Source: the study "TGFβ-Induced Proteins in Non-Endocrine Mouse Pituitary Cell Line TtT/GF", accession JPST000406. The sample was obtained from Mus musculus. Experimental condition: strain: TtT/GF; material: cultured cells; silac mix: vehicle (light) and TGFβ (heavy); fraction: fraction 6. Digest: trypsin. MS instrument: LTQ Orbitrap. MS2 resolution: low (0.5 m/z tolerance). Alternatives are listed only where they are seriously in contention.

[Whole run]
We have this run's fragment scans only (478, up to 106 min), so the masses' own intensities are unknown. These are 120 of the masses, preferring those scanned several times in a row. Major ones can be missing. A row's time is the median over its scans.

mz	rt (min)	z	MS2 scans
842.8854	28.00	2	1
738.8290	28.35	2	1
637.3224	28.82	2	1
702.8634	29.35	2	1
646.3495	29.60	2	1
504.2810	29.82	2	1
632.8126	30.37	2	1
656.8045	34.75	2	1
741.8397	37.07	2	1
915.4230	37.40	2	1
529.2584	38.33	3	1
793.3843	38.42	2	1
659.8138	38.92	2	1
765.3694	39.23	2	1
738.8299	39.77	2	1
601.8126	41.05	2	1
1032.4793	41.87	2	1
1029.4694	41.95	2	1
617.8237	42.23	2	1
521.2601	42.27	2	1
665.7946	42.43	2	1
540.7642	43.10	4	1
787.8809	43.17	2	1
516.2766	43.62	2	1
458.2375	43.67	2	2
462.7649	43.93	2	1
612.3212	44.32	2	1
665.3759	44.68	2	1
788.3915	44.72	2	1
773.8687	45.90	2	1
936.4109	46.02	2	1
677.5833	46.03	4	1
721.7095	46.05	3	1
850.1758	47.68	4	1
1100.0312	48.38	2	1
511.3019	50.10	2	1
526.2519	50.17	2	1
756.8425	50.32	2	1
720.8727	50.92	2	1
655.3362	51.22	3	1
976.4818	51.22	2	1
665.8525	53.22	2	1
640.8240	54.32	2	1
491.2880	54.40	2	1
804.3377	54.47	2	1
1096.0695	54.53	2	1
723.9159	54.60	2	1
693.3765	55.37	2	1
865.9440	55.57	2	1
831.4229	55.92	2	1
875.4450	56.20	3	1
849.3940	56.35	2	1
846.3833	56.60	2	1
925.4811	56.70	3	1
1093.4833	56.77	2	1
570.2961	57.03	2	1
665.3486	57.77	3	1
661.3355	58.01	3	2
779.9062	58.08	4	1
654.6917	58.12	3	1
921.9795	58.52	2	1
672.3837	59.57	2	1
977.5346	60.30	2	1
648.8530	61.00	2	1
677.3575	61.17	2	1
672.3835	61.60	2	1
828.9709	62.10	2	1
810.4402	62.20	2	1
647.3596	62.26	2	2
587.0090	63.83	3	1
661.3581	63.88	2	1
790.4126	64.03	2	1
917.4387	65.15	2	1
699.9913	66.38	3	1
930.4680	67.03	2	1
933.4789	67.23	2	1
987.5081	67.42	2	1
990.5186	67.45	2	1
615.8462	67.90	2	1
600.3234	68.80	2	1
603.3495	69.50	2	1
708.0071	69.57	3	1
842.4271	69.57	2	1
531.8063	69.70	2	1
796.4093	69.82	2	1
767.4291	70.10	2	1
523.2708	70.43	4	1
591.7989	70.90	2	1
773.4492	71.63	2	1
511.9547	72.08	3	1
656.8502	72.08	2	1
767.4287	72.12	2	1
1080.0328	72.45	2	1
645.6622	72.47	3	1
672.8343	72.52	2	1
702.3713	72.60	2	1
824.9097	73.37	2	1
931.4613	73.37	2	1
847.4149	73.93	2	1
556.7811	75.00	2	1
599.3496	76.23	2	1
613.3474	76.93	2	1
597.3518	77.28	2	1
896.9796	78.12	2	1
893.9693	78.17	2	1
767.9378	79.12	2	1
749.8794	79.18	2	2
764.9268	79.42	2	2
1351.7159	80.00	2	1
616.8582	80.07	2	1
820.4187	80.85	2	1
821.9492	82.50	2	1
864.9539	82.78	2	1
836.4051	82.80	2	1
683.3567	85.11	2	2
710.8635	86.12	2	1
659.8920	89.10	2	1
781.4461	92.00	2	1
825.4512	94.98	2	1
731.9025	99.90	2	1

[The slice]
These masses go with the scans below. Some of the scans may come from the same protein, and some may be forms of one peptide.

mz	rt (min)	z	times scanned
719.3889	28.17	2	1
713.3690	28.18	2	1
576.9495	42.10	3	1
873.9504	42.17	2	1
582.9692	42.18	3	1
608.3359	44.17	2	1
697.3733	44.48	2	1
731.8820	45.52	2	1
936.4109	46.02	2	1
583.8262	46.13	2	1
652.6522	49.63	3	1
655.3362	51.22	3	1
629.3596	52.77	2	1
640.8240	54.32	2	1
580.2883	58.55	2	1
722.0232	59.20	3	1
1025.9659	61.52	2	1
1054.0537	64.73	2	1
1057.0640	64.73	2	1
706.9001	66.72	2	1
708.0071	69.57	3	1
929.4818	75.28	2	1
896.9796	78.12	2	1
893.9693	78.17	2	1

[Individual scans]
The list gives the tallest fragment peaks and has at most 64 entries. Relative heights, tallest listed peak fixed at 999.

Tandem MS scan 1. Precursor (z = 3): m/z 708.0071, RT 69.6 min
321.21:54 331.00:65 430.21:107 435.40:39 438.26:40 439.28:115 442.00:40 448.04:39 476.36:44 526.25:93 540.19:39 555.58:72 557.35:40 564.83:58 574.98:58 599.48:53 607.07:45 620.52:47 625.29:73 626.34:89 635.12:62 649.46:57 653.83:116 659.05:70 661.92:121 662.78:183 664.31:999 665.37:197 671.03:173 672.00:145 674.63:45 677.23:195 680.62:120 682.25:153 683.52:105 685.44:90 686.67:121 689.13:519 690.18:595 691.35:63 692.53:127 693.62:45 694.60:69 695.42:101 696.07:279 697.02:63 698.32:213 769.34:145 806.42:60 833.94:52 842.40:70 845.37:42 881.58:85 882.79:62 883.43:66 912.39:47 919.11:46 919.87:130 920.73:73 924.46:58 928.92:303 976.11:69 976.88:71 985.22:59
Explained peaks: 439.28 = y4; 625.29 = y5 +W; 682.25 = y6 +G; 769.34 = y7 +S; 883.43 = y8 +N; 649.46 = y12²⁺; 928.92 = y16²⁺; 924.46 = b7; 677.23 = b11²⁺; 842.40 = b14²⁺ +SGW; 919.87 = y16-H2O²⁺; 664.31 = y17³⁺ or y6-H2O
Candidates, best first:
#1 MK[+6.0201]PWFEVGEENSGWSAQK[+6.0201] (very high, 99%)
From: General vesicular transport factor p115 (Uso1, Q9Z1Z0)

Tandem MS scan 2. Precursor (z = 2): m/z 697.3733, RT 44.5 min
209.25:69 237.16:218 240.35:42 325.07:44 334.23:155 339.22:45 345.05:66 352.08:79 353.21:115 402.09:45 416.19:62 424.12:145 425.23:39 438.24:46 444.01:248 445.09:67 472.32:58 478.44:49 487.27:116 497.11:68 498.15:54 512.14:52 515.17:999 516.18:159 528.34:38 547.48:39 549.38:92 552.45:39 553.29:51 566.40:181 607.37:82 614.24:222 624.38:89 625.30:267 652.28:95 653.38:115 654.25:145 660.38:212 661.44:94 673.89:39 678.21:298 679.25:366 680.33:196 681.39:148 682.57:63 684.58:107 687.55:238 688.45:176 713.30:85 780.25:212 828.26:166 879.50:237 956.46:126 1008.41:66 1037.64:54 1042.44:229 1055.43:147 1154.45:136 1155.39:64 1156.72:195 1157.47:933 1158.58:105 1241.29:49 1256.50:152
Explained peaks: 240.35 = y2 +SK[+6.0201]; 339.22 = y3 +V; 438.24 = y4 +V; 566.40 = y5 +Q; 780.25 = y7 +VD; 879.50 = y8 +V; 1042.44 = y9 +Y; 1157.47 = y10 +D; 1256.50 = y11 +V; 237.16 = b2 +HV; 352.08 = b3 +D; 515.17 = b4 +Y; 614.24 = b5 +V; 713.30 = b6 +V; 828.26 = b7 +D; 956.46 = b8 +Q; 1055.43 = b9 +V; 1154.45 = b10 +V; 334.23 = b3-H2O; 497.11 = b4-H2O; 1037.64 = b9-H2O; 209.25 = a2; 487.27 = a4; 516.18 = b4 M+1; 1155.39 = b10 M+1; 1158.58 = y10 M+1
Candidates, best first:
#1 HVDYVVDQVVSK[+6.0201] (very high, 99%)
From: DNA topoisomerase 2-beta (Top2b, Q64511)

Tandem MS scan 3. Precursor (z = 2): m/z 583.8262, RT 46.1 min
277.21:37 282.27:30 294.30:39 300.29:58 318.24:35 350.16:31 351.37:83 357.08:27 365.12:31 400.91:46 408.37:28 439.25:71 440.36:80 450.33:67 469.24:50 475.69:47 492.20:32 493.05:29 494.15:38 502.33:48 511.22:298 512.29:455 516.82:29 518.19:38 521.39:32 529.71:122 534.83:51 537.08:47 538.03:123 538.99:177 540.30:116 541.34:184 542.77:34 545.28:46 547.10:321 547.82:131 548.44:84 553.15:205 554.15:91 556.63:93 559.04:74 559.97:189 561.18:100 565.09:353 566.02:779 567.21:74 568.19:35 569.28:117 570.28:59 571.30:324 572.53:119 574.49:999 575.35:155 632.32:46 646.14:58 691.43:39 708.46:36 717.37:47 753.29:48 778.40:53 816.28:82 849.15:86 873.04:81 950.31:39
Explained peaks: 294.30 = y2 +LR[+6.0201]; 351.37 = y3 +G; 450.33 = y4 +V; 521.39 = y5 +A; 691.43 = y7 +AV; 778.40 = y8 +S; 547.10 = b6; 646.14 = b7 +V; 717.37 = b8 +A; 816.28 = b9 +V; 574.49 = precursor-H2O²⁺
Candidates, best first:
#1 DTTASAVAVGLR[+6.0201] (very high, 99%)
From: Trifunctional enzyme subunit alpha, mitochondrial (Hadha, Q8BMS1)

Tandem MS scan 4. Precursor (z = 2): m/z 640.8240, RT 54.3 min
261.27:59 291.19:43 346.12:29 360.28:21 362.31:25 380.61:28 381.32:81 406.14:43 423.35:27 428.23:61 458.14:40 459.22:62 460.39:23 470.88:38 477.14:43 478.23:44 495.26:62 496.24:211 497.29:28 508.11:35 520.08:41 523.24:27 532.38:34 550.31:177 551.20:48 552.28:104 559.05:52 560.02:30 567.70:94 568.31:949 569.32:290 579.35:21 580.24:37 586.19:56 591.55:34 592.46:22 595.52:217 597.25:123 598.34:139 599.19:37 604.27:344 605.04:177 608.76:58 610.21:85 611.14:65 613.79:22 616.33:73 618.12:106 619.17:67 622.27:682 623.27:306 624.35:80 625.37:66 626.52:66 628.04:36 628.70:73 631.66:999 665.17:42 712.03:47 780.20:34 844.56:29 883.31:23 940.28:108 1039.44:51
Explained peaks: 381.32 = y3 +PMK[+6.0201]; 495.26 = y4 +N; 552.28 = y5 +G; 940.28 = y8 +C[+57.0215]DL; 1039.44 = y9 +V; 616.33 = b5; 478.23 = y4-NH3; 598.34 = b5-H2O; 631.66 = precursor-H2O²⁺
Candidates, best first:
#1 QLVC[+57.0215]DLGNPMK[+6.0201] (very high, 99%)
From: Integrin alpha-5 (Itga5, P11688)

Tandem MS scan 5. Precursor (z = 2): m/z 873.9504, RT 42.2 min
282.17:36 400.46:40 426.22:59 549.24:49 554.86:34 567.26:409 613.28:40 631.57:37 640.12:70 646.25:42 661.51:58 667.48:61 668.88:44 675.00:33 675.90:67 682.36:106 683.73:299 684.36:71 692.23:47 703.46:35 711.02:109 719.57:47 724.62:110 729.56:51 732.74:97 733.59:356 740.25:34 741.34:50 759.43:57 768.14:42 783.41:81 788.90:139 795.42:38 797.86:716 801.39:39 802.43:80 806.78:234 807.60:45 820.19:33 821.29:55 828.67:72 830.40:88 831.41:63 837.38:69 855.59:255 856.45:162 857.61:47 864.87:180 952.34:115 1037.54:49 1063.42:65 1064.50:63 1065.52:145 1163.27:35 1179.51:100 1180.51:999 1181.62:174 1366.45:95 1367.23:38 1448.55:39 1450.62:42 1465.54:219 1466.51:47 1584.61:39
Explained peaks: 282.17 = y2 +EK[+6.0201]; 567.26 = y4 +WV; 682.36 = y5 +D; 795.42 = y6 +I; 1063.42 = y8 +HM; 661.51 = y10²⁺ +EE; 1450.62 = y11 +E; 1584.61 = y12 +K[+6.0201]; 426.22 = b3 +R[+6.0201]K[+6.0201]E; 684.36 = b5 +EE; 821.29 = b6 +H; 952.34 = b7 +M; 1065.52 = b8 +I; 1180.51 = b9 +D; 1366.45 = b10 +W; 683.73 = b10²⁺; 1465.54 = b11 +V; 733.59 = b11²⁺; 797.86 = b12²⁺ +E; 549.24 = y4-H2O; 667.48 = b5-NH3; 1448.55 = b11-NH3; 788.90 = b12-H2O²⁺; 1037.54 = a8; 864.87 = precursor-H2O²⁺; 1181.62 = b9 M+1; 1466.51 = b11 M+1
Candidates, best first:
#1 R[+6.0201]K[+6.0201]EEEHMIDWVEK[+6.0201] (very high, 99%)
From: ATP synthase peripheral stalk subunit b, mitochondrial (Atp5pb, Q9CQQ7)

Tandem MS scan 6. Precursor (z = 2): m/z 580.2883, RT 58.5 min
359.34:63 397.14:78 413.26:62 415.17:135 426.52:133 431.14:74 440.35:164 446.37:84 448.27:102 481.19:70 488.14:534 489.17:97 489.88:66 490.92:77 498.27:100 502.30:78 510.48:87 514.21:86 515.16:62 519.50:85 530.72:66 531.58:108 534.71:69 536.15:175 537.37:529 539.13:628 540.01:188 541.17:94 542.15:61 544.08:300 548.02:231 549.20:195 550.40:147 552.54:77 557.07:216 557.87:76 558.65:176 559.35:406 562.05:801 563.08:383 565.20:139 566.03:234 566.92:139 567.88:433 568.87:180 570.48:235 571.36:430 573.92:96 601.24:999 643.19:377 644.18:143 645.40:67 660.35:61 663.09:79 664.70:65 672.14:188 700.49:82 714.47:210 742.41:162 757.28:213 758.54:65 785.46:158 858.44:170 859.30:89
Explained peaks: 488.14 = y3 +FC[+57.0215]R[+6.0201]; 601.24 = y4 +I; 714.47 = y5 +I; 785.46 = y6 +A; 559.35 = b5; 672.14 = b6 +I; 571.36 = precursor-H2O²⁺; 489.17 = y3 M+1
Candidates, best first:
#1 MDQAIIFC[+57.0215]R[+6.0201] (very high, 98%)
From: ATP-dependent RNA helicase DDX1 (Ddx1, Q91VR5)

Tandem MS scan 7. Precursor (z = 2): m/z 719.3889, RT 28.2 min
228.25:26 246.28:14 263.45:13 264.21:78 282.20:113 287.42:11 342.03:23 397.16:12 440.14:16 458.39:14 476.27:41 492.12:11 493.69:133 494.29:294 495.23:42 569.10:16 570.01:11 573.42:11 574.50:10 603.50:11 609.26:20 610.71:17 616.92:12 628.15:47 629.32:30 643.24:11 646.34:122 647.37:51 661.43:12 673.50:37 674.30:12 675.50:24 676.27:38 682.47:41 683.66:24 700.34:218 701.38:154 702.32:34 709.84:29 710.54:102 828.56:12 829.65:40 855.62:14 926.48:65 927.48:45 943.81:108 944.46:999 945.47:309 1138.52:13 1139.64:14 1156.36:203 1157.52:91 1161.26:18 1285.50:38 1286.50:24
Explained peaks: 282.20 = y2 +EK[+6.0201]; 397.16 = y3 +D; 494.29 = y4 +P; 609.26 = y5 +D; 829.65 = b7; 944.46 = b8 +D; 1156.36 = b10 +PD; 1285.50 = b11 +E; 264.21 = y2-H2O; 926.48 = b8-H2O; 673.50 = a6; 710.54 = precursor-H2O²⁺; 495.23 = y4 M+1; 945.47 = b8 M+1; 1157.52 = b10 M+1; 1286.50 = b11 M+1
Candidates, best first:
#1 R[+6.0201]PQVTLQDPDEK[+6.0201] (very high, 99%)
From: NADH-cytochrome b5 reductase 1 (Cyb5r1, Q9DB73)

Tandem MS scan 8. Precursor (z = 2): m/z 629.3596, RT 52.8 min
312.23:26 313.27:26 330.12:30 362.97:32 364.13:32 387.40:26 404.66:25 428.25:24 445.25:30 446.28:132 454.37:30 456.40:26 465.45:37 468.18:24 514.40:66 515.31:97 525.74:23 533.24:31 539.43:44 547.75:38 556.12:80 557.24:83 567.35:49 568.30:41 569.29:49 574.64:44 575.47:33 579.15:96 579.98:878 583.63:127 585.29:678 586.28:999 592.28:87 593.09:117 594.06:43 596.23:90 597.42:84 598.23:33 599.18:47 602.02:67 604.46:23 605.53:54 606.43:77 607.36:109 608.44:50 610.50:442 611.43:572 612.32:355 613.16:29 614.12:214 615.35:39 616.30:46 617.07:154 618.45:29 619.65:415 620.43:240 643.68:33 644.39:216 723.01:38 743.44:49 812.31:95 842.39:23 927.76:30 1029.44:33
Explained peaks: 446.28 = y4; 644.39 = y6 +PT; 743.44 = y7 +V; 1029.44 = y10 +TGQ; 330.12 = b3 +DLT; 515.31 = b5 +GQ; 614.12 = b6 +V; 812.31 = b8 +PT; 428.25 = y4-H2O; 312.23 = b3-H2O; 596.23 = b6-H2O
Candidates, best first:
#1 DLTGQVPTPPVK[+6.0201] (moderate, 80%)
#2 other (very low, 20%)
From: Microtubule-associated protein 1B (Map1b, P14873), if the peptide is right

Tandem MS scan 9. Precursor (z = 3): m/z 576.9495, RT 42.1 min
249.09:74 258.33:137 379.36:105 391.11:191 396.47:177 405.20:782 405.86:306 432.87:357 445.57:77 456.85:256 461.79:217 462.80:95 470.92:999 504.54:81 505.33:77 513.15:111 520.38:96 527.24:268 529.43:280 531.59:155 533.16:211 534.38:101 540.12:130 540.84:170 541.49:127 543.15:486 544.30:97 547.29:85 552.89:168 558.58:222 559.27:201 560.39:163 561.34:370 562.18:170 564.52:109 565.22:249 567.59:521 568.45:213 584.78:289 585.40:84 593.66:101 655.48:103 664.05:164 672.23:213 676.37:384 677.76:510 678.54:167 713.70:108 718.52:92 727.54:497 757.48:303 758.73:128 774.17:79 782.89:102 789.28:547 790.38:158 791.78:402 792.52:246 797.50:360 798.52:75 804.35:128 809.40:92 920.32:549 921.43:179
Explained peaks: 561.34 = y4; 676.37 = y5 +D; 789.28 = y6 +I; 920.32 = y7 +M; 529.43 = y8²⁺ +H; 593.66 = y9²⁺ +E; 543.15 = b4; 672.23 = b5 +E; 405.20 = b6²⁺ +H; 470.92 = b7²⁺ +M; 527.24 = b8²⁺ +I; 677.76 = b10²⁺ +DW; 727.54 = b11²⁺ +V; 791.78 = b12²⁺ +E; 461.79 = b7-H2O²⁺; 782.89 = b12-H2O²⁺; 584.78 = b9²⁺ or y9-H2O²⁺; 544.30 = b4 M+1; 562.18 = y4 M+1; 790.38 = y6 M+1; 921.43 = y7 M+1
Candidates, best first:
#1 RKEEEHMIDWVEK (very high, 99%)
From: ATP synthase peripheral stalk subunit b, mitochondrial (Atp5pb, Q9CQQ7)

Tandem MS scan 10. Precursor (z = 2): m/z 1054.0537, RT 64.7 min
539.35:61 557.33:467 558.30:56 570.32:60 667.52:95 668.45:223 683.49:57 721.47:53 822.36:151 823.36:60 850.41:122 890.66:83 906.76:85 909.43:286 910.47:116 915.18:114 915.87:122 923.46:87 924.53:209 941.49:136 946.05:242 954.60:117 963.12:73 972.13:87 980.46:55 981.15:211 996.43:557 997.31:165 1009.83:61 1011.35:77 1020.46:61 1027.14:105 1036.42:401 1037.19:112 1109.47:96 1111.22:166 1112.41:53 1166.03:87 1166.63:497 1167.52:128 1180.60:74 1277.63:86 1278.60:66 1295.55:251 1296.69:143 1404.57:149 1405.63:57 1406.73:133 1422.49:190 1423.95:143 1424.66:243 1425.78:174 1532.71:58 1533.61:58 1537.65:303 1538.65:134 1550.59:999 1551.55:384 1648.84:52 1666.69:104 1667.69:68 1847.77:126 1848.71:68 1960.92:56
Explained peaks: 557.33 = y5; 822.36 = y7 +HQ; 909.43 = y8 +S; 996.43 = y9 +S; 1109.47 = y10 +L; 1166.63 = y11 +G; 1295.55 = y12 +E; 1424.66 = y13 +E; 1537.65 = y14 +L; 1666.69 = y15 +E; 890.66 = y16²⁺ +L; 954.60 = y17²⁺ +Q; 570.32 = b5; 683.49 = b6 +L; 941.49 = b8 +EE; 1111.22 = b10 +GL; 1422.49 = b13 +SSH; 1550.59 = b14 +Q; 1847.77 = b17 +PSL; 1960.92 = b18 +I; 539.35 = y5-H2O; 1277.63 = y12-H2O; 1406.73 = y13-H2O; 1648.84 = y15-H2O; 923.46 = b8-H2O; 980.46 = b9-H2O; 1180.60 = b11-H2O; 1404.57 = b13-H2O; 1532.71 = b14-H2O; 924.53 = b17²⁺ or b8-NH3; 981.15 = b18²⁺ or b9-NH3; 558.30 = y5 M+1; 823.36 = y7 M+1; 910.47 = y8 M+1; 997.31 = y9 M+1; 1112.41 = b10 M+1; 1167.52 = y11 M+1; 1296.69 = y12 M+1; 1425.78 = y13 M+1; 1538.65 = y14 M+1; 1551.55 = b14 M+1; 1667.69 = y15 M+1; 1848.71 = b17 M+1
Candidates, best first:
#1 AQQLELEEGLSSHQPSLIK (very high, 99%)
From: Utrophin (Utrn, E9Q6R7)

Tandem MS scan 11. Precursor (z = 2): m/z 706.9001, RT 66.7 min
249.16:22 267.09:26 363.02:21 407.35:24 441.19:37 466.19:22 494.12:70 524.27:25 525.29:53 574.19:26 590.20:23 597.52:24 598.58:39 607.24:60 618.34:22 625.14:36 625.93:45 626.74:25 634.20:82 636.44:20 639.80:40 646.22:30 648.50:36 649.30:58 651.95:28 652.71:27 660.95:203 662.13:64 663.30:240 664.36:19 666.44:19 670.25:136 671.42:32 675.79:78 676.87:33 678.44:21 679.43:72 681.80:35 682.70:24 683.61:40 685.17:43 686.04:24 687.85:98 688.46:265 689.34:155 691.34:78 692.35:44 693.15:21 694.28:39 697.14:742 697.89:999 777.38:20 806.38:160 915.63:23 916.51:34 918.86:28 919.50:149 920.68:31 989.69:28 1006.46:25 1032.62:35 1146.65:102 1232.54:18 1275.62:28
Explained peaks: 407.35 = y3 +IIR[+6.0201]; 636.44 = y5 +ND; 806.38 = y7 +GI; 919.50 = y8 +I; 1032.62 = y9 +I; 1146.65 = y10 +N; 1275.62 = y11 +E; 267.09 = b2 +HE; 494.12 = b4 +NI; 607.24 = b5 +I; 777.38 = b7 +GI; 1006.46 = b9 +ND; 1232.54 = b11 +II; 618.34 = y5-H2O; 249.16 = b2-H2O; 363.02 = b3-H2O; 590.20 = b5-NH3; 646.22 = b6-H2O; 466.19 = a4; 697.89 = precursor-H2O²⁺; 920.68 = y8 M+1
Candidates, best first:
#1 HENIIGINDIIR[+6.0201] (very high, 99%)
From: Mitogen-activated protein kinase 1 (Mapk1, P63085)

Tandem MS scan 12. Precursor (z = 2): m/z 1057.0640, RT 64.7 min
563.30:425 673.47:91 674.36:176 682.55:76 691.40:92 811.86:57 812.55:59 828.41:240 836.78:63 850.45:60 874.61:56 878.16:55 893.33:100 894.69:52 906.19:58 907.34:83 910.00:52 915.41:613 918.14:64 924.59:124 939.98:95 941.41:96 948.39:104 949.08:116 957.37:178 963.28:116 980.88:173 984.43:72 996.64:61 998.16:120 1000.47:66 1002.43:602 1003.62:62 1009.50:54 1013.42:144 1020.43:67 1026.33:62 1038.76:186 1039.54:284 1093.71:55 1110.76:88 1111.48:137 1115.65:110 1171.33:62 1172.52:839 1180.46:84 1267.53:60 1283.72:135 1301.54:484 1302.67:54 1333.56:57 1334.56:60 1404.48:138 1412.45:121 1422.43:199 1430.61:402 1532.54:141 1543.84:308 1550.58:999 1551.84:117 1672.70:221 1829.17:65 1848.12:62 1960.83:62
Against scan 10, the neutral mass is about 6.02 Da heavier. Recurring here: that scan's b8, b10, b13, b14 and b18. Moved by the same mass: scan 10's y5 to 563.30, y7 to 828.41, y8 to 915.41, y9 to 1002.43, y10 to 1115.65.
Explained peaks: 563.30 = y5; 691.40 = y6 +Q; 828.41 = y7 +H; 915.41 = y8 +S; 1002.43 = y9 +S; 1115.65 = y10 +L; 1172.52 = y11 +G; 1301.54 = y12 +E; 1430.61 = y13 +E; 1543.84 = y14 +L; 1672.70 = y15 +E; 836.78 = y15²⁺; 893.33 = y16²⁺ +L; 957.37 = y17²⁺ +Q; 941.41 = b8; 1111.48 = b10 +GL; 1422.43 = b13 +SSH; 1550.58 = b14 +Q; 924.59 = b17²⁺ +PSL; 1960.83 = b18 +I; 980.88 = b18²⁺; 674.36 = y6-NH3; 984.43 = y9-H2O; 948.39 = y17-H2O²⁺; 1180.46 = b11-H2O; 1267.53 = b12-H2O; 1404.48 = b13-H2O; 1532.54 = b14-H2O; 1003.62 = y9 M+1; 1302.67 = y12 M+1
Candidates, best first:
#1 AQQLELEEGLSSHQPSLIK[+6.0201] (very high, 99%)
From: Utrophin (Utrn, E9Q6R7)

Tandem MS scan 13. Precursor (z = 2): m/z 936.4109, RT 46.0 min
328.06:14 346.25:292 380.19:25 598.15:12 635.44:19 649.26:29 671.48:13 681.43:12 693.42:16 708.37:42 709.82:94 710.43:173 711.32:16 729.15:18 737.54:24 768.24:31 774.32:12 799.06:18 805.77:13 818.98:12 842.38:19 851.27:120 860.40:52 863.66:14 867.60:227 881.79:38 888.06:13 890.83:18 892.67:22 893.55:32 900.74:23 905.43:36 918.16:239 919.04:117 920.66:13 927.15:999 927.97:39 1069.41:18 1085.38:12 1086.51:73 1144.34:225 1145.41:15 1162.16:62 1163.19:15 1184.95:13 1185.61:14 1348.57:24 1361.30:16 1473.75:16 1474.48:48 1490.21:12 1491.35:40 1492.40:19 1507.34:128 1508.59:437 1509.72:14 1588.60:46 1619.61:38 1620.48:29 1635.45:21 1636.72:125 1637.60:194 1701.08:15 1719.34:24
Explained peaks: 380.19 = y3 +NLK[+6.0201]; 710.43 = y6 +C[+57.0215]GI; 1086.51 = y9 +C[+57.0215]TD; 1348.57 = y11 +YV; 1508.59 = y12 +C[+57.0215]; 1637.60 = y13 +E; 867.60 = y14²⁺ +P; 1162.16 = b9; 860.40 = b14²⁺; 1619.61 = y13-H2O; 346.25 = b3-H2O; 768.24 = b6-H2O; 1144.34 = b9-H2O; 1474.48 = b12-H2O; 1588.60 = b13-H2O; 851.27 = b14-H2O²⁺; 918.16 = a7; 927.15 = precursor-H2O²⁺; 711.32 = y6 M+1; 1145.41 = b9-H2O M+1; 1163.19 = b9 M+1; 1509.72 = y12 M+1; 1620.48 = y13-H2O M+1
Candidates, best first:
#1 HPEC[+57.0215]YVC[+57.0215]TDC[+57.0215]GINLK[+6.0201] (very high, 99%)
From: PDZ and LIM domain protein 1 (Pdlim1, O70400)

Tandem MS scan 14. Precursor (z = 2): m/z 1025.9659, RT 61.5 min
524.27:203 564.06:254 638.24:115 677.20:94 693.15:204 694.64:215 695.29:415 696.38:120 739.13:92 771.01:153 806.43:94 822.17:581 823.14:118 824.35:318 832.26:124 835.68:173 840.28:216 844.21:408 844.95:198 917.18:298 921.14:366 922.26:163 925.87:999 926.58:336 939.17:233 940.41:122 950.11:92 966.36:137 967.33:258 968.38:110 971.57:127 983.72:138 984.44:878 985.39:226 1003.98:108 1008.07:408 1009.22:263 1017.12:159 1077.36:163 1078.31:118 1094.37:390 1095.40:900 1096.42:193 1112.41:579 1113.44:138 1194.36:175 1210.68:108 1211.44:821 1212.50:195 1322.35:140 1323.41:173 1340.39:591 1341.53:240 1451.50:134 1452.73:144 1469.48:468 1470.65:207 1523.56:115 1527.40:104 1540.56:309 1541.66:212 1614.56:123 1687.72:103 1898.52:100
Explained peaks: 524.27 = y4; 638.24 = y5 +N; 695.29 = y6 +G; 824.35 = y7 +E; 984.44 = y8 +C[+57.0215]; 1112.41 = y9 +Q; 1211.44 = y10 +V; 1340.39 = y11 +E; 1469.48 = y12 +E; 1540.56 = y13 +A; 771.01 = y13²⁺; 1687.72 = y14 +F; 844.21 = y14²⁺; 925.87 = y15²⁺ +Y; 840.28 = b7; 1527.40 = b13; 1614.56 = b14 +S; 677.20 = y6-H2O; 967.33 = y8-NH3; 1095.40 = y9-NH3; 1451.50 = y12-H2O; 1523.56 = y13-NH3; 693.15 = b6-H2O; 822.17 = b7-H2O; 966.36 = y8-H2O or y16-H2O²⁺; 1017.12 = precursor-H2O²⁺; 696.38 = y6 M+1; 823.14 = b7-H2O M+1; 968.38 = y8-NH3 M+1; 985.39 = y8 M+1; 1096.42 = y9-NH3 M+1; 1113.44 = y9 M+1; 1212.50 = y10 M+1; 1341.53 = y11 M+1; 1470.65 = y12 M+1; 1541.66 = y13 M+1
Candidates, best first:
#1 TVYFAEEVQC[+57.0215]EGNSFHK[+6.0201] (very high, 99%)
From: Cysteine and glycine-rich protein 1 (Csrp1, P97315)

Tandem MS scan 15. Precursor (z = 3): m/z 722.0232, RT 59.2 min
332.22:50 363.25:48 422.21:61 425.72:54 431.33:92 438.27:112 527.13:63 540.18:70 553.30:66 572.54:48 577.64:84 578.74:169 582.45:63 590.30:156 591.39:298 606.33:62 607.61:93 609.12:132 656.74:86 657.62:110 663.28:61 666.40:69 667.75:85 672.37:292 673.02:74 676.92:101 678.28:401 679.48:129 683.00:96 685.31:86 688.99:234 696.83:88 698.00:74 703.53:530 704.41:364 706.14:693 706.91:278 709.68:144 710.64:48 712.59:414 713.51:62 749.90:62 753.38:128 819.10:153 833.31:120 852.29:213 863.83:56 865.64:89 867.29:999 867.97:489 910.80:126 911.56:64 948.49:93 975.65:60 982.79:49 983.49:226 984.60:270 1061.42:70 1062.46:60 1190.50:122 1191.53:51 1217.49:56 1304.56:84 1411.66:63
Explained peaks: 438.27 = y3 +QER[+6.0201]; 553.30 = y4 +D; 666.40 = y5 +L; 852.29 = y7 +GE; 983.49 = y8 +M; 1217.49 = y10 +PH; 609.12 = y10²⁺; 1411.66 = y12 +PP; 706.14 = y12²⁺; 819.10 = y15²⁺ +GPA; 867.29 = y16²⁺ +P; 578.74 = y16³⁺; 910.80 = y17²⁺ +S; 984.60 = y18²⁺ +F; 431.33 = b4; 753.38 = b8; 591.39 = b12²⁺; 685.31 = b14²⁺ +MG; 749.90 = b15²⁺ +E; 863.83 = b17²⁺ +LD; 975.65 = y18-H2O²⁺; 582.45 = b12-H2O²⁺; 656.74 = b13²⁺ or y18³⁺
Candidates, best first:
#1 VPFSPGPAPPPHMGELDQER[+6.0201] (very high, 99%)
From: GRB10-interacting GYF protein 2 (Gigyf2, Q6Y7W8)

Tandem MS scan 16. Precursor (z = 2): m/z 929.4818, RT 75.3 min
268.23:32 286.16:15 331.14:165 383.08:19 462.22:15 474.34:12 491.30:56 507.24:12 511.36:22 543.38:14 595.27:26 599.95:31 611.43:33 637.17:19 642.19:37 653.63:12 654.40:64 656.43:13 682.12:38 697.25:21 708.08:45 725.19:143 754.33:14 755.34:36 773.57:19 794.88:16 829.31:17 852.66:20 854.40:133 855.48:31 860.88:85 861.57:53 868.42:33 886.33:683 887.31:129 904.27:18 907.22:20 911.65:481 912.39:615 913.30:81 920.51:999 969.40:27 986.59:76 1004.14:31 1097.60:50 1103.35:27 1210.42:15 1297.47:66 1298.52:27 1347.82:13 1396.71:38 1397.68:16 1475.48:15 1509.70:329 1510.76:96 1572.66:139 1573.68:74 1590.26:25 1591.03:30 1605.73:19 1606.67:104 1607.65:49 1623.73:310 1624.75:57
Explained peaks: 268.23 = y2 +SR[+6.0201]; 383.08 = y3 +D; 511.36 = y4 +Q; 642.19 = y5 +M; 755.34 = y6 +L; 854.40 = y7 +V; 969.40 = y8 +D; 1097.60 = y9 +Q; 1297.47 = y11 +SL; 1396.71 = y12 +V; 1509.70 = y13 +I; 1623.73 = y14 +N; 860.88 = y15²⁺ +P; 1605.73 = y14-H2O; 1606.67 = y14-NH3; 331.14 = b3-H2O; 1572.66 = b14-H2O; 920.51 = precursor-H2O²⁺; 855.48 = y7 M+1; 1298.52 = y11 M+1; 1397.68 = y12 M+1; 1510.76 = y13 M+1; 1607.65 = y14-NH3 M+1; 1624.75 = y14 M+1
Candidates, best first:
#1 HPNIVSLQDVLMQDSR[+6.0201] (very high, 99%)
From: Cyclin-dependent kinase 1 (Cdk1, P11440)

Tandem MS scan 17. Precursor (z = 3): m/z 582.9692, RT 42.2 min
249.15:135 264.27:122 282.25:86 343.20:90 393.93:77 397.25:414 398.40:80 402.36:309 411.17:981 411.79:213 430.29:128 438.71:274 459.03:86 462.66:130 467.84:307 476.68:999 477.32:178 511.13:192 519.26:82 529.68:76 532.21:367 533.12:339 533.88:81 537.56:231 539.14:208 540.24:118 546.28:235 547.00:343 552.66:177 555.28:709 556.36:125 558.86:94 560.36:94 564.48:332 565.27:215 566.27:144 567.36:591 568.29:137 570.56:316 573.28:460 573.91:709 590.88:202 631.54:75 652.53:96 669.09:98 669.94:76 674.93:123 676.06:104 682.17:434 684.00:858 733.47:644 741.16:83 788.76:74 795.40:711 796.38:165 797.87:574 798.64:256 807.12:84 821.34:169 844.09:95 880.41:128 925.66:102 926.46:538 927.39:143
The same neutral mass as scan 5, in a different charge state and at about the same time. Shared peaks include scan 5's b6, b10²⁺, b11²⁺, b12²⁺, y2, y4, y5 and y6.
Explained peaks: 282.25 = y2 +EK[+6.0201]; 567.36 = y4 +WV; 682.17 = y5 +D; 795.40 = y6 +I; 926.46 = y7 +M; 532.21 = y8²⁺ +H; 555.28 = b4; 821.34 = b6 +EH; 411.17 = b6²⁺; 476.68 = b7²⁺ +M; 590.88 = b9²⁺ +ID; 684.00 = b10²⁺ +W; 733.47 = b11²⁺ +V; 797.87 = b12²⁺ +E; 402.36 = b6-H2O²⁺; 467.84 = b7-H2O²⁺; 674.93 = b10-H2O²⁺; 788.76 = b12-H2O²⁺; 556.36 = b4 M+1; 568.29 = y4 M+1; 796.38 = y6 M+1; 927.39 = y7 M+1
Candidates, best first:
#1 R[+6.0201]K[+6.0201]EEEHMIDWVEK[+6.0201] (very high, 99%)
From: ATP synthase peripheral stalk subunit b, mitochondrial (Atp5pb, Q9CQQ7)

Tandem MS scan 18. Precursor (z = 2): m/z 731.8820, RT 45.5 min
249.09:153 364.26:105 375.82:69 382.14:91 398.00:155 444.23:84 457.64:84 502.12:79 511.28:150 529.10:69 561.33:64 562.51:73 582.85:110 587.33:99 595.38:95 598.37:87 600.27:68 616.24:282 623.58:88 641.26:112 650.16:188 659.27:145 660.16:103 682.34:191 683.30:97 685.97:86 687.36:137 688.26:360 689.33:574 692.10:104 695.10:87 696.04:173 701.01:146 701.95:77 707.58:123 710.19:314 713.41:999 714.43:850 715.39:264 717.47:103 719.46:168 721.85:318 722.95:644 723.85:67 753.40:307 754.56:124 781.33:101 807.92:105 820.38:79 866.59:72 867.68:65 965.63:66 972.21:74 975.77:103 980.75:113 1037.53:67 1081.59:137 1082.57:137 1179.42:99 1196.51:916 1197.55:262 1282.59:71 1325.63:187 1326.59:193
Explained peaks: 595.38 = y5; 682.34 = y6 +S; 753.40 = y7 +A; 866.59 = y8 +L; 1081.59 = y10 +TN; 1196.51 = y11 +D; 1325.63 = y12 +E; 382.14 = b3 +HED; 710.19 = b6 +TNL; 781.33 = b7 +A; 1282.59 = b12; 249.09 = b2-H2O; 722.95 = precursor-H2O²⁺; 683.30 = y6 M+1; 754.56 = y7 M+1; 1197.55 = y11 M+1; 1326.59 = y12 M+1
Candidates, best first:
#1 HEDTNLASSTLLR[+6.0201] (low, 50%)
#2 HEDTNLASSTILR[+6.0201] (low, 50%)
The sequence fits with Ile and with Leu.
From: Arrestin-C (Arr3, Q9EQP6) (or a close relative)

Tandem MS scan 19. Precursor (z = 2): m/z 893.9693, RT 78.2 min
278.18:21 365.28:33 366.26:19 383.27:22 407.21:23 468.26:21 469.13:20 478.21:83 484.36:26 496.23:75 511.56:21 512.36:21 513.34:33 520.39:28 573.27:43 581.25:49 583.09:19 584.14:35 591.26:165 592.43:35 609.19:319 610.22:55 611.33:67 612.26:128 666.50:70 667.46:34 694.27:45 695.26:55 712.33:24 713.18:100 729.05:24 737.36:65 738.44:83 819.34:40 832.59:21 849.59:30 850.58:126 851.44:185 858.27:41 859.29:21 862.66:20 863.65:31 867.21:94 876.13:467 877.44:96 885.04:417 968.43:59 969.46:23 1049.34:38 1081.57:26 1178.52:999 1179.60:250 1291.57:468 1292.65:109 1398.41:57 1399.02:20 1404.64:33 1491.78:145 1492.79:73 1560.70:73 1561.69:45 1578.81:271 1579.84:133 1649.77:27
Explained peaks: 738.44 = y6; 867.21 = y7 +E; 968.43 = y8 +T; 1081.57 = y9 +I; 1178.52 = y10 +P; 1291.57 = y11 +L; 1404.64 = y12 +I; 1491.78 = y13 +S; 1578.81 = y14 +S; 1649.77 = y15 +A; 383.27 = b4; 496.23 = b5 +I; 609.19 = b6 +L; 819.34 = b8 +PI; 573.27 = y5-H2O; 737.36 = y13-H2O²⁺; 1560.70 = y14-H2O; 278.18 = b3-H2O; 478.21 = b5-H2O; 468.26 = a5; 581.25 = a6; 591.26 = y5 or b6-H2O; 885.04 = precursor-H2O²⁺; 610.22 = b6 M+1; 969.46 = y8 M+1; 1179.60 = y10 M+1; 1292.65 = y11 M+1; 1492.79 = y13 M+1; 1579.84 = y14 M+1
Candidates, best first:
#1 HASSILPITEFSDITR (very high, 99%)
From: Lamina-associated polypeptide 2, isoforms beta/delta/epsilon/gamma (Tmpo, Q61029)

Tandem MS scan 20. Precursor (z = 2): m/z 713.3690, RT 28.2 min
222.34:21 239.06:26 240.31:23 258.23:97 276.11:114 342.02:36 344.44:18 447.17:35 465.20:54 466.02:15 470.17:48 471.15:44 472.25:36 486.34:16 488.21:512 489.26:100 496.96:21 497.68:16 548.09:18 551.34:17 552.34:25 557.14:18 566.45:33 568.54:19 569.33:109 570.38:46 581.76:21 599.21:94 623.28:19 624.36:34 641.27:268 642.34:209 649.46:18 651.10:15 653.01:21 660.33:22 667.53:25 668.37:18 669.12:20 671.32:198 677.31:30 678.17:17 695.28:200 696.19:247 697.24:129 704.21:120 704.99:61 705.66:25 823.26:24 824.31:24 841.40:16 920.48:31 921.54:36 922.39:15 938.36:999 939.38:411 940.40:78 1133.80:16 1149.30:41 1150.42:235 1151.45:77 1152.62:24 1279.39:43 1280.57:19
Explained peaks: 276.11 = y2 +EK; 488.21 = y4 +PD; 695.28 = b6; 823.26 = b7 +Q; 938.36 = b8 +D; 1150.42 = b10 +PD; 1279.39 = b11 +E; 470.17 = y4-H2O; 677.31 = b6-H2O; 920.48 = b8-H2O; 921.54 = b8-NH3; 704.21 = precursor-H2O²⁺; 489.26 = y4 M+1; 922.39 = b8-NH3 M+1; 939.38 = b8 M+1; 1151.45 = b10 M+1; 1280.57 = b11 M+1
Candidates, best first:
#1 RPQVTLQDPDEK (high, 90%)
From: NADH-cytochrome b5 reductase 1 (Cyb5r1, Q9DB73)

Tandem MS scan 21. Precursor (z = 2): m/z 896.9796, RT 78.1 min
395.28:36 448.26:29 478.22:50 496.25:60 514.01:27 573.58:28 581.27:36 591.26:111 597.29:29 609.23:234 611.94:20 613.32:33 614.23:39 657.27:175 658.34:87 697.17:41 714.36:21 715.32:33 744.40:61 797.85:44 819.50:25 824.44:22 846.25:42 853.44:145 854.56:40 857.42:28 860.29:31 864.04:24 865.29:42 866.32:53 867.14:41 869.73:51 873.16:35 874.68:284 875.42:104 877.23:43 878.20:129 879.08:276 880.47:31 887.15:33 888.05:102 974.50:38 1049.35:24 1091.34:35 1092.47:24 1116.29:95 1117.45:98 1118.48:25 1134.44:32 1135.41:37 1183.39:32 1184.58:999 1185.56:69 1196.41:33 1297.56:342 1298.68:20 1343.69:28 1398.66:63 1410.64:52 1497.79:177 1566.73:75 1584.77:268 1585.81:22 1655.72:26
Relative to scan 19, the neutral mass is about 6.02 Da heavier. Shared peaks include that scan's b5, b6 and b8. Moved by the same mass: that scan's y6 to 744.40, y8 to 974.50, y10 to 1184.58, y11 to 1297.56, y13 to 1497.79.
Explained peaks: 395.28 = y3 +ITR[+6.0201]; 597.29 = y5 +SD; 744.40 = y6 +F; 974.50 = y8 +TE; 1184.58 = y10 +PI; 1297.56 = y11 +L; 1497.79 = y13 +SI; 1584.77 = y14 +S; 496.25 = b5; 609.23 = b6 +L; 819.50 = b8 +PI; 1398.66 = b13; 1566.73 = y14-H2O; 478.22 = b5-H2O; 591.26 = b6-H2O; 581.27 = a6; 888.05 = precursor-H2O²⁺; 1185.56 = y10 M+1; 1298.68 = y11 M+1; 1585.81 = y14 M+1
Candidates, best first:
#1 HASSILPITEFSDITR[+6.0201] (very high, 99%)
From: Lamina-associated polypeptide 2, isoforms beta/delta/epsilon/gamma (Tmpo, Q61029)

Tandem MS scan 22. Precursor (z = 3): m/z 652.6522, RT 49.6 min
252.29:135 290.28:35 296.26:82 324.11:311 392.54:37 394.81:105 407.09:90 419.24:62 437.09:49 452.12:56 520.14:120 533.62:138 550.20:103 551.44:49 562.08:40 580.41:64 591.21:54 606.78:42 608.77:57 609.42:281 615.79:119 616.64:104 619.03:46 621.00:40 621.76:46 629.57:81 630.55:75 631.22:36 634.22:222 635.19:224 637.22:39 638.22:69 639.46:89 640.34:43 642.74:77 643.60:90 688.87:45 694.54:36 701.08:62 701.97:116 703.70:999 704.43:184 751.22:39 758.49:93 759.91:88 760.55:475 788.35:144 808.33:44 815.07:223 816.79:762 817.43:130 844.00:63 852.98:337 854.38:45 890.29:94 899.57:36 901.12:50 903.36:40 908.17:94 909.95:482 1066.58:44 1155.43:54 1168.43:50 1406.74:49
Explained peaks: 252.29 = y2 +AR[+6.0201]; 580.41 = y5 +QAE; 903.36 = y8 +DHA; 1066.58 = y9 +Y; 533.62 = y9²⁺; 591.21 = y10²⁺ +D; 1406.74 = y12 +PQ; 703.70 = y12²⁺; 760.55 = y13²⁺ +L; 816.79 = y14²⁺ +I; 909.95 = y15²⁺ +W; 324.11 = b2 +HW; 437.09 = b3 +I; 550.20 = b4 +L; 890.29 = b7 +PQD; 1168.43 = b9 +YD; 688.87 = b11²⁺ +HA; 852.98 = b14²⁺ +QAE; 634.22 = y6-NH3; 419.24 = b3-H2O; 758.49 = b6-NH3; 844.00 = b14-H2O²⁺; 394.81 = y7²⁺ or y10³⁺; 788.35 = y7 or b13²⁺
Candidates, best first:
#1 HWILPQDYDHAQAEAR[+6.0201] (very high, 99%)
From: Reticulocalbin-1 (Rcn1, Q05186)

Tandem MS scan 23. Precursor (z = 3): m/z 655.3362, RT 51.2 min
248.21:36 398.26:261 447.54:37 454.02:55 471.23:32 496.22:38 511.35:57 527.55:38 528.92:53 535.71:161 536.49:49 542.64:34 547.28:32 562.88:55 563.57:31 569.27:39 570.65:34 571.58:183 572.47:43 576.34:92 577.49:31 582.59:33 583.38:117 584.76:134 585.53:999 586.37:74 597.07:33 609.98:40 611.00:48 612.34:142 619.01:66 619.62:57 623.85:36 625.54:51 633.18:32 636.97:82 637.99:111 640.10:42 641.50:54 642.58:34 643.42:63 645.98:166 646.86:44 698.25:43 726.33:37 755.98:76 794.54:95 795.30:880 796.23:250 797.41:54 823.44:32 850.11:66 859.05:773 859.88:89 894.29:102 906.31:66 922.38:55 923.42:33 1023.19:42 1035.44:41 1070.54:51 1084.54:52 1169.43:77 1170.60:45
Explained peaks: 569.27 = y4; 795.30 = y6 +PE; 894.29 = y7 +V; 859.05 = y14²⁺; 248.21 = b2 +IK[+6.0201]; 726.33 = b6; 471.23 = b8²⁺ +SQ; 1070.54 = b9 +E; 535.71 = b9²⁺; 1169.43 = b10 +V; 585.53 = b10²⁺; 755.98 = b13²⁺ +PED; 906.31 = b15²⁺ +WD; 398.26 = y6²⁺ or b7-H2O²⁺; 576.34 = y9²⁺ or b10-H2O²⁺; 796.23 = y6 M+1; 1170.60 = b10 M+1
Candidates, best first:
#1 IK[+6.0201]PHLMSQEVPEDWDK[+6.0201] (very high, 99%)
From: Protein disulfide-isomerase (P4hb, P09103)

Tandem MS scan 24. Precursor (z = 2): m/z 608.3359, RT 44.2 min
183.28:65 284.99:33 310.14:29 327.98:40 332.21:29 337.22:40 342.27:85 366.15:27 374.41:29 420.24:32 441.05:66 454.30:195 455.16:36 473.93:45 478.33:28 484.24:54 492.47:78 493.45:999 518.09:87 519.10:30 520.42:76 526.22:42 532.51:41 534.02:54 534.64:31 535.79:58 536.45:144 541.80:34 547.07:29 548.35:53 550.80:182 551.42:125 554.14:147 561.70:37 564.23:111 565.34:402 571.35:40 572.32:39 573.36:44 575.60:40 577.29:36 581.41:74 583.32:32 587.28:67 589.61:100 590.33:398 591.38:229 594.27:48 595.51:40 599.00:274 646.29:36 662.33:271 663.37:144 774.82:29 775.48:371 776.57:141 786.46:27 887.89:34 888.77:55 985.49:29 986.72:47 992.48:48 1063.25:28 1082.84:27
Explained peaks: 337.22 = y3 +LAK[+6.0201]; 662.33 = y6 +STH; 775.48 = y7 +I; 985.49 = y9 +PI; 493.45 = y9²⁺; 550.80 = y10²⁺ +D; 327.98 = b3 +DDP; 441.05 = b4 +I; 554.14 = b5 +I; 992.48 = b9; 310.14 = b3-H2O; 526.22 = a5; 599.00 = precursor-H2O²⁺; 663.37 = y6 M+1; 776.57 = y7 M+1
Candidates, best first:
#1 DDPIISTHLAK[+6.0201] (very high, 99%)
From: 26S proteasome non-ATPase regulatory subunit 11 (Psmd11, Q8BG32)

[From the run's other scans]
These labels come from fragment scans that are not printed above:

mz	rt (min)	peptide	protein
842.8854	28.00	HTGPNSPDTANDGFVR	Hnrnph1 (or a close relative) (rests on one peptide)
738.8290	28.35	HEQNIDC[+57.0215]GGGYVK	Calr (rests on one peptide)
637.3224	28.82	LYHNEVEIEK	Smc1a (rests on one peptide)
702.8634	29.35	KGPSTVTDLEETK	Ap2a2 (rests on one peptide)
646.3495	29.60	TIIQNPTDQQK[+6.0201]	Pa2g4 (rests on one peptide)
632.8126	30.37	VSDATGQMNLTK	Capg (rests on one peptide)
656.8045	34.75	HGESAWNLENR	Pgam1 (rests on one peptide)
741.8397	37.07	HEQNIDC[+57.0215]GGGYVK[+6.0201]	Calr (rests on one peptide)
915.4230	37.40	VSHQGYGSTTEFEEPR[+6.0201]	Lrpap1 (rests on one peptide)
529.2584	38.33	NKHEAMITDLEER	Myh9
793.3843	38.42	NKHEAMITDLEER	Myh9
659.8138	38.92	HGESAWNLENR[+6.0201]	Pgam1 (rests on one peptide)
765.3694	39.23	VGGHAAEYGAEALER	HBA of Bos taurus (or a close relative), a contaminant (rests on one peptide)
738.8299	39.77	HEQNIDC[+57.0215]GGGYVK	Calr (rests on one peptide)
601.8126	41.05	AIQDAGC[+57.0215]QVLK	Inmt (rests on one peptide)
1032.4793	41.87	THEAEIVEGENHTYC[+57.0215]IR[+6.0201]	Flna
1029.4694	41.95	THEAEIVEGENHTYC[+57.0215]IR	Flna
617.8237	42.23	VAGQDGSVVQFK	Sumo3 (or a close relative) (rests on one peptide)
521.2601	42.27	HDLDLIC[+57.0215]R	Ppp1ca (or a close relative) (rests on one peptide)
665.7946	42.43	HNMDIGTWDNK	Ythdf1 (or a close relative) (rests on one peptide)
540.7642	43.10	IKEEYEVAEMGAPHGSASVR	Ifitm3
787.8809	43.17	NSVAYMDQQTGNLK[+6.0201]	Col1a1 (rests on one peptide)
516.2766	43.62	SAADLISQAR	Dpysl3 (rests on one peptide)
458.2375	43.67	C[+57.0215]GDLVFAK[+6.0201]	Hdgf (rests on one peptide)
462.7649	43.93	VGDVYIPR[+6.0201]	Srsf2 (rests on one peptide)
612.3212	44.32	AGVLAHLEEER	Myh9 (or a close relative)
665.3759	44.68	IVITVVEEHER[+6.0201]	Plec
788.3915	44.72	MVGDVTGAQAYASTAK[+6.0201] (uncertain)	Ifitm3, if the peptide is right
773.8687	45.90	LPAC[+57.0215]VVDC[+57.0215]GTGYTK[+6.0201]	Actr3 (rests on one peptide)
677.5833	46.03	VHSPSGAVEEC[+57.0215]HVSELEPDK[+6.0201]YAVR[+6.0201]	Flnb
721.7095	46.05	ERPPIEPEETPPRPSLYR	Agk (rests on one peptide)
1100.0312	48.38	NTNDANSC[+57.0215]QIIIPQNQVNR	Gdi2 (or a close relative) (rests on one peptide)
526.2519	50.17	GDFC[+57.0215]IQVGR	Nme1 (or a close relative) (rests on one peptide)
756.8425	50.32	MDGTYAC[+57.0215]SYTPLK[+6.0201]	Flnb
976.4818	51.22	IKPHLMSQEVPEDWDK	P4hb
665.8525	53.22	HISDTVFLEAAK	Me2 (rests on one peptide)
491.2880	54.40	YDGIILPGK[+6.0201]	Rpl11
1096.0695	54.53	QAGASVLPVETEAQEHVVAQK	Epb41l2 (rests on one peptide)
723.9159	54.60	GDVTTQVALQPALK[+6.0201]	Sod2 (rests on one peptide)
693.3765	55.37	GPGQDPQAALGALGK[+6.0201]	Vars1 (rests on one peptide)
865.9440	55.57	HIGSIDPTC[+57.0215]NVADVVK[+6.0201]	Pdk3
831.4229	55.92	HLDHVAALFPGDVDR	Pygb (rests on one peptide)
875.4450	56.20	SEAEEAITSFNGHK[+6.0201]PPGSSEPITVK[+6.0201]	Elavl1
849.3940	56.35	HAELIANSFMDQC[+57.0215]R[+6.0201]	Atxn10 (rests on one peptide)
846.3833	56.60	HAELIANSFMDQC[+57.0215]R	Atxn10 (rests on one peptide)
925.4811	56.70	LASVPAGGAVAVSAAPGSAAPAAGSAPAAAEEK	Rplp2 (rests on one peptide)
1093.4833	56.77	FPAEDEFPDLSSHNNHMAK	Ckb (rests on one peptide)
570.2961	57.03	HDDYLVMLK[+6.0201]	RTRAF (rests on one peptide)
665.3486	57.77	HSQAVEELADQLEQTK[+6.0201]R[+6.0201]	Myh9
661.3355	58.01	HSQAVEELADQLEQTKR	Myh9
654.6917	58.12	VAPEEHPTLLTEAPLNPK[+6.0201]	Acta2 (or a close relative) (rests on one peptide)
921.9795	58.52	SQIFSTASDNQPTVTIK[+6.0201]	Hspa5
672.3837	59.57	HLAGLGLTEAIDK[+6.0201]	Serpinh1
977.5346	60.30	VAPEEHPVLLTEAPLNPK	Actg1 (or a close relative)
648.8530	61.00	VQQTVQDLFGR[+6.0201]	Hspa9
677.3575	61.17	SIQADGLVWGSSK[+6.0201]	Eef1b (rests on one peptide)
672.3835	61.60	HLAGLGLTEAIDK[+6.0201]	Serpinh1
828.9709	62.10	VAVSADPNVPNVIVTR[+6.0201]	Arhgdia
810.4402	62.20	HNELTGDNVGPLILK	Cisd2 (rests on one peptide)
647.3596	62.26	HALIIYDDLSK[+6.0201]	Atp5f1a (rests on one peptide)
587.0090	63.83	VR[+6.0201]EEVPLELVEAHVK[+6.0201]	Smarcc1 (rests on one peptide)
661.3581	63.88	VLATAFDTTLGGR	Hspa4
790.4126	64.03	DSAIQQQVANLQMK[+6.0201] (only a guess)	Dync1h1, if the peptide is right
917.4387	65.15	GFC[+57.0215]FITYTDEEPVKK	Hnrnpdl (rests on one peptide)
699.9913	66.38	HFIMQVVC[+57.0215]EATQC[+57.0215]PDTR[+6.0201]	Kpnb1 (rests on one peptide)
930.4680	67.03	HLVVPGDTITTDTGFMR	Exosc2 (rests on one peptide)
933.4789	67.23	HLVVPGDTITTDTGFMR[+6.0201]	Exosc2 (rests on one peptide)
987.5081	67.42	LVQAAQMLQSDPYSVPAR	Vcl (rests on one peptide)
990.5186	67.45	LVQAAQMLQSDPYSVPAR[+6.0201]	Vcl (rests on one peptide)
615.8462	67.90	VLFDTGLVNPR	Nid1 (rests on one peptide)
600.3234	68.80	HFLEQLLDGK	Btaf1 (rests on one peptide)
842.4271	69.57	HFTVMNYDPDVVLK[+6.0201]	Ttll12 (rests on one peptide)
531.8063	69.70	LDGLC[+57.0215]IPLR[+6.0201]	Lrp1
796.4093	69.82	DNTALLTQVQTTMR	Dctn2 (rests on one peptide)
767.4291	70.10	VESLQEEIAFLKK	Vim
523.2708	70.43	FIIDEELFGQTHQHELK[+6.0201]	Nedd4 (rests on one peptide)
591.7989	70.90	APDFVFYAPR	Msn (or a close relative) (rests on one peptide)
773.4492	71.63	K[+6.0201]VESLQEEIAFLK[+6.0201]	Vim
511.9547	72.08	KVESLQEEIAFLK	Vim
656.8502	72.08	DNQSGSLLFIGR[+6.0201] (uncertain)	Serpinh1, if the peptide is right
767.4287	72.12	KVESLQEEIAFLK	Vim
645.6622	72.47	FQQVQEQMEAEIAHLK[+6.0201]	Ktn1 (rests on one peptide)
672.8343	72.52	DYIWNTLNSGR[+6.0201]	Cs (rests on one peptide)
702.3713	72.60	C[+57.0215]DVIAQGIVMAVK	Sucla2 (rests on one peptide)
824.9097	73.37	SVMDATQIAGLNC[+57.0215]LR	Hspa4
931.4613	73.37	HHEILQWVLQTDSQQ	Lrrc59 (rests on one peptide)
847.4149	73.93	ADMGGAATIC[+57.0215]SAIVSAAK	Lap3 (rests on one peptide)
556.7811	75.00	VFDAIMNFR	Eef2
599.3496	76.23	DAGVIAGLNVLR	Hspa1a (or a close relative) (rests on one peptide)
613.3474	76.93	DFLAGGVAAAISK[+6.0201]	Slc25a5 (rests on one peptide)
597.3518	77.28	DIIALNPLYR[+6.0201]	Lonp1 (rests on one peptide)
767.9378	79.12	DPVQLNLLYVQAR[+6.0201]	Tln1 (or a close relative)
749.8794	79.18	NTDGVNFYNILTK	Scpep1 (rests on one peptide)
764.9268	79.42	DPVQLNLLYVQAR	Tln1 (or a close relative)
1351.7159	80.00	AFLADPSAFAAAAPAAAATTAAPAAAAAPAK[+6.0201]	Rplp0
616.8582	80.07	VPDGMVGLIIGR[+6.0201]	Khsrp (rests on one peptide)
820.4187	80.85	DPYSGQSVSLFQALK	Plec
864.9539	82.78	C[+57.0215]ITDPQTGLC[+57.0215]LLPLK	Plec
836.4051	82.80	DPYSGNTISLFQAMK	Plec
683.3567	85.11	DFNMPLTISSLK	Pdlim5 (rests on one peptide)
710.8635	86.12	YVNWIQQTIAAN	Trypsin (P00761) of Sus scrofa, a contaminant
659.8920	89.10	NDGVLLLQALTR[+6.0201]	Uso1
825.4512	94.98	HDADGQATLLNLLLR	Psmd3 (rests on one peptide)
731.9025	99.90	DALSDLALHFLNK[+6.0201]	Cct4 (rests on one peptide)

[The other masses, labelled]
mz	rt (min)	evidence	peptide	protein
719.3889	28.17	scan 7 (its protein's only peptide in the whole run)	R[+6.0201]PQVTLQDPDEK[+6.0201]	Cyb5r1 (rests on one peptide)
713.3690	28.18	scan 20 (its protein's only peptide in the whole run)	RPQVTLQDPDEK	Cyb5r1 (rests on one peptide)
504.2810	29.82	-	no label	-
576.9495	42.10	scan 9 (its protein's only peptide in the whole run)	RKEEEHMIDWVEK	Atp5pb (rests on one peptide)
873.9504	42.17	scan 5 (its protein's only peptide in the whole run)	R[+6.0201]K[+6.0201]EEEHMIDWVEK[+6.0201]	Atp5pb (rests on one peptide)
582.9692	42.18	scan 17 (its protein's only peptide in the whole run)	R[+6.0201]K[+6.0201]EEEHMIDWVEK[+6.0201]	Atp5pb (rests on one peptide)
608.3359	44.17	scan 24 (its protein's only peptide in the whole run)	DDPIISTHLAK[+6.0201]	Psmd11 (rests on one peptide)
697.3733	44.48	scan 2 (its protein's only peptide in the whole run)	HVDYVVDQVVSK[+6.0201]	Top2b (rests on one peptide)
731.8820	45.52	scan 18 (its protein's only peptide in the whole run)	HEDTNLASSTLLR[+6.0201] (I or L uncertain)	Arr3 (or a close relative) (rests on one peptide)
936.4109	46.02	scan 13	HPEC[+57.0215]YVC[+57.0215]TDC[+57.0215]GINLK[+6.0201]	Pdlim1
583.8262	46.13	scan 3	DTTASAVAVGLR[+6.0201]	Hadha
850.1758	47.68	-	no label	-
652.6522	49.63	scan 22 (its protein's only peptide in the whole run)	HWILPQDYDHAQAEAR[+6.0201]	Rcn1 (rests on one peptide)
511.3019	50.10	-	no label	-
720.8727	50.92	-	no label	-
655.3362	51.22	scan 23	IK[+6.0201]PHLMSQEVPEDWDK[+6.0201]	P4hb
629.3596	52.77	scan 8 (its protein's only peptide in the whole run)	DLTGQVPTPPVK[+6.0201] (uncertain)	Map1b, if the peptide is right (rests on one peptide)
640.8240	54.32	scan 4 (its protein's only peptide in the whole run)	QLVC[+57.0215]DLGNPMK[+6.0201]	Itga5 (rests on one peptide)
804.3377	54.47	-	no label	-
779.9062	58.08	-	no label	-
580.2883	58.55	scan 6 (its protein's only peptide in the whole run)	MDQAIIFC[+57.0215]R[+6.0201]	Ddx1 (rests on one peptide)
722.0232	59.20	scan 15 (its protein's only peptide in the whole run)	VPFSPGPAPPPHMGELDQER[+6.0201]	Gigyf2 (rests on one peptide)
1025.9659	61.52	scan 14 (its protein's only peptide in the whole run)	TVYFAEEVQC[+57.0215]EGNSFHK[+6.0201]	Csrp1 (rests on one peptide)
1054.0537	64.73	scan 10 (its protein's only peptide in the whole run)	AQQLELEEGLSSHQPSLIK	Utrn (rests on one peptide)
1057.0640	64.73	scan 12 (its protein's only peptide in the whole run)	AQQLELEEGLSSHQPSLIK[+6.0201]	Utrn (rests on one peptide)
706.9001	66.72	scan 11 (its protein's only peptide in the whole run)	HENIIGINDIIR[+6.0201]	Mapk1 (rests on one peptide)
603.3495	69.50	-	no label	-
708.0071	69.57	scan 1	MK[+6.0201]PWFEVGEENSGWSAQK[+6.0201]	Uso1
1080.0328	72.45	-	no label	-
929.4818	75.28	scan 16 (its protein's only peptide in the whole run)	HPNIVSLQDVLMQDSR[+6.0201]	Cdk1 (rests on one peptide)
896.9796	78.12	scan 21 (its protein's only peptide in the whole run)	HASSILPITEFSDITR[+6.0201]	Tmpo (rests on one peptide)
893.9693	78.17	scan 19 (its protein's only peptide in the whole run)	HASSILPITEFSDITR	Tmpo (rests on one peptide)
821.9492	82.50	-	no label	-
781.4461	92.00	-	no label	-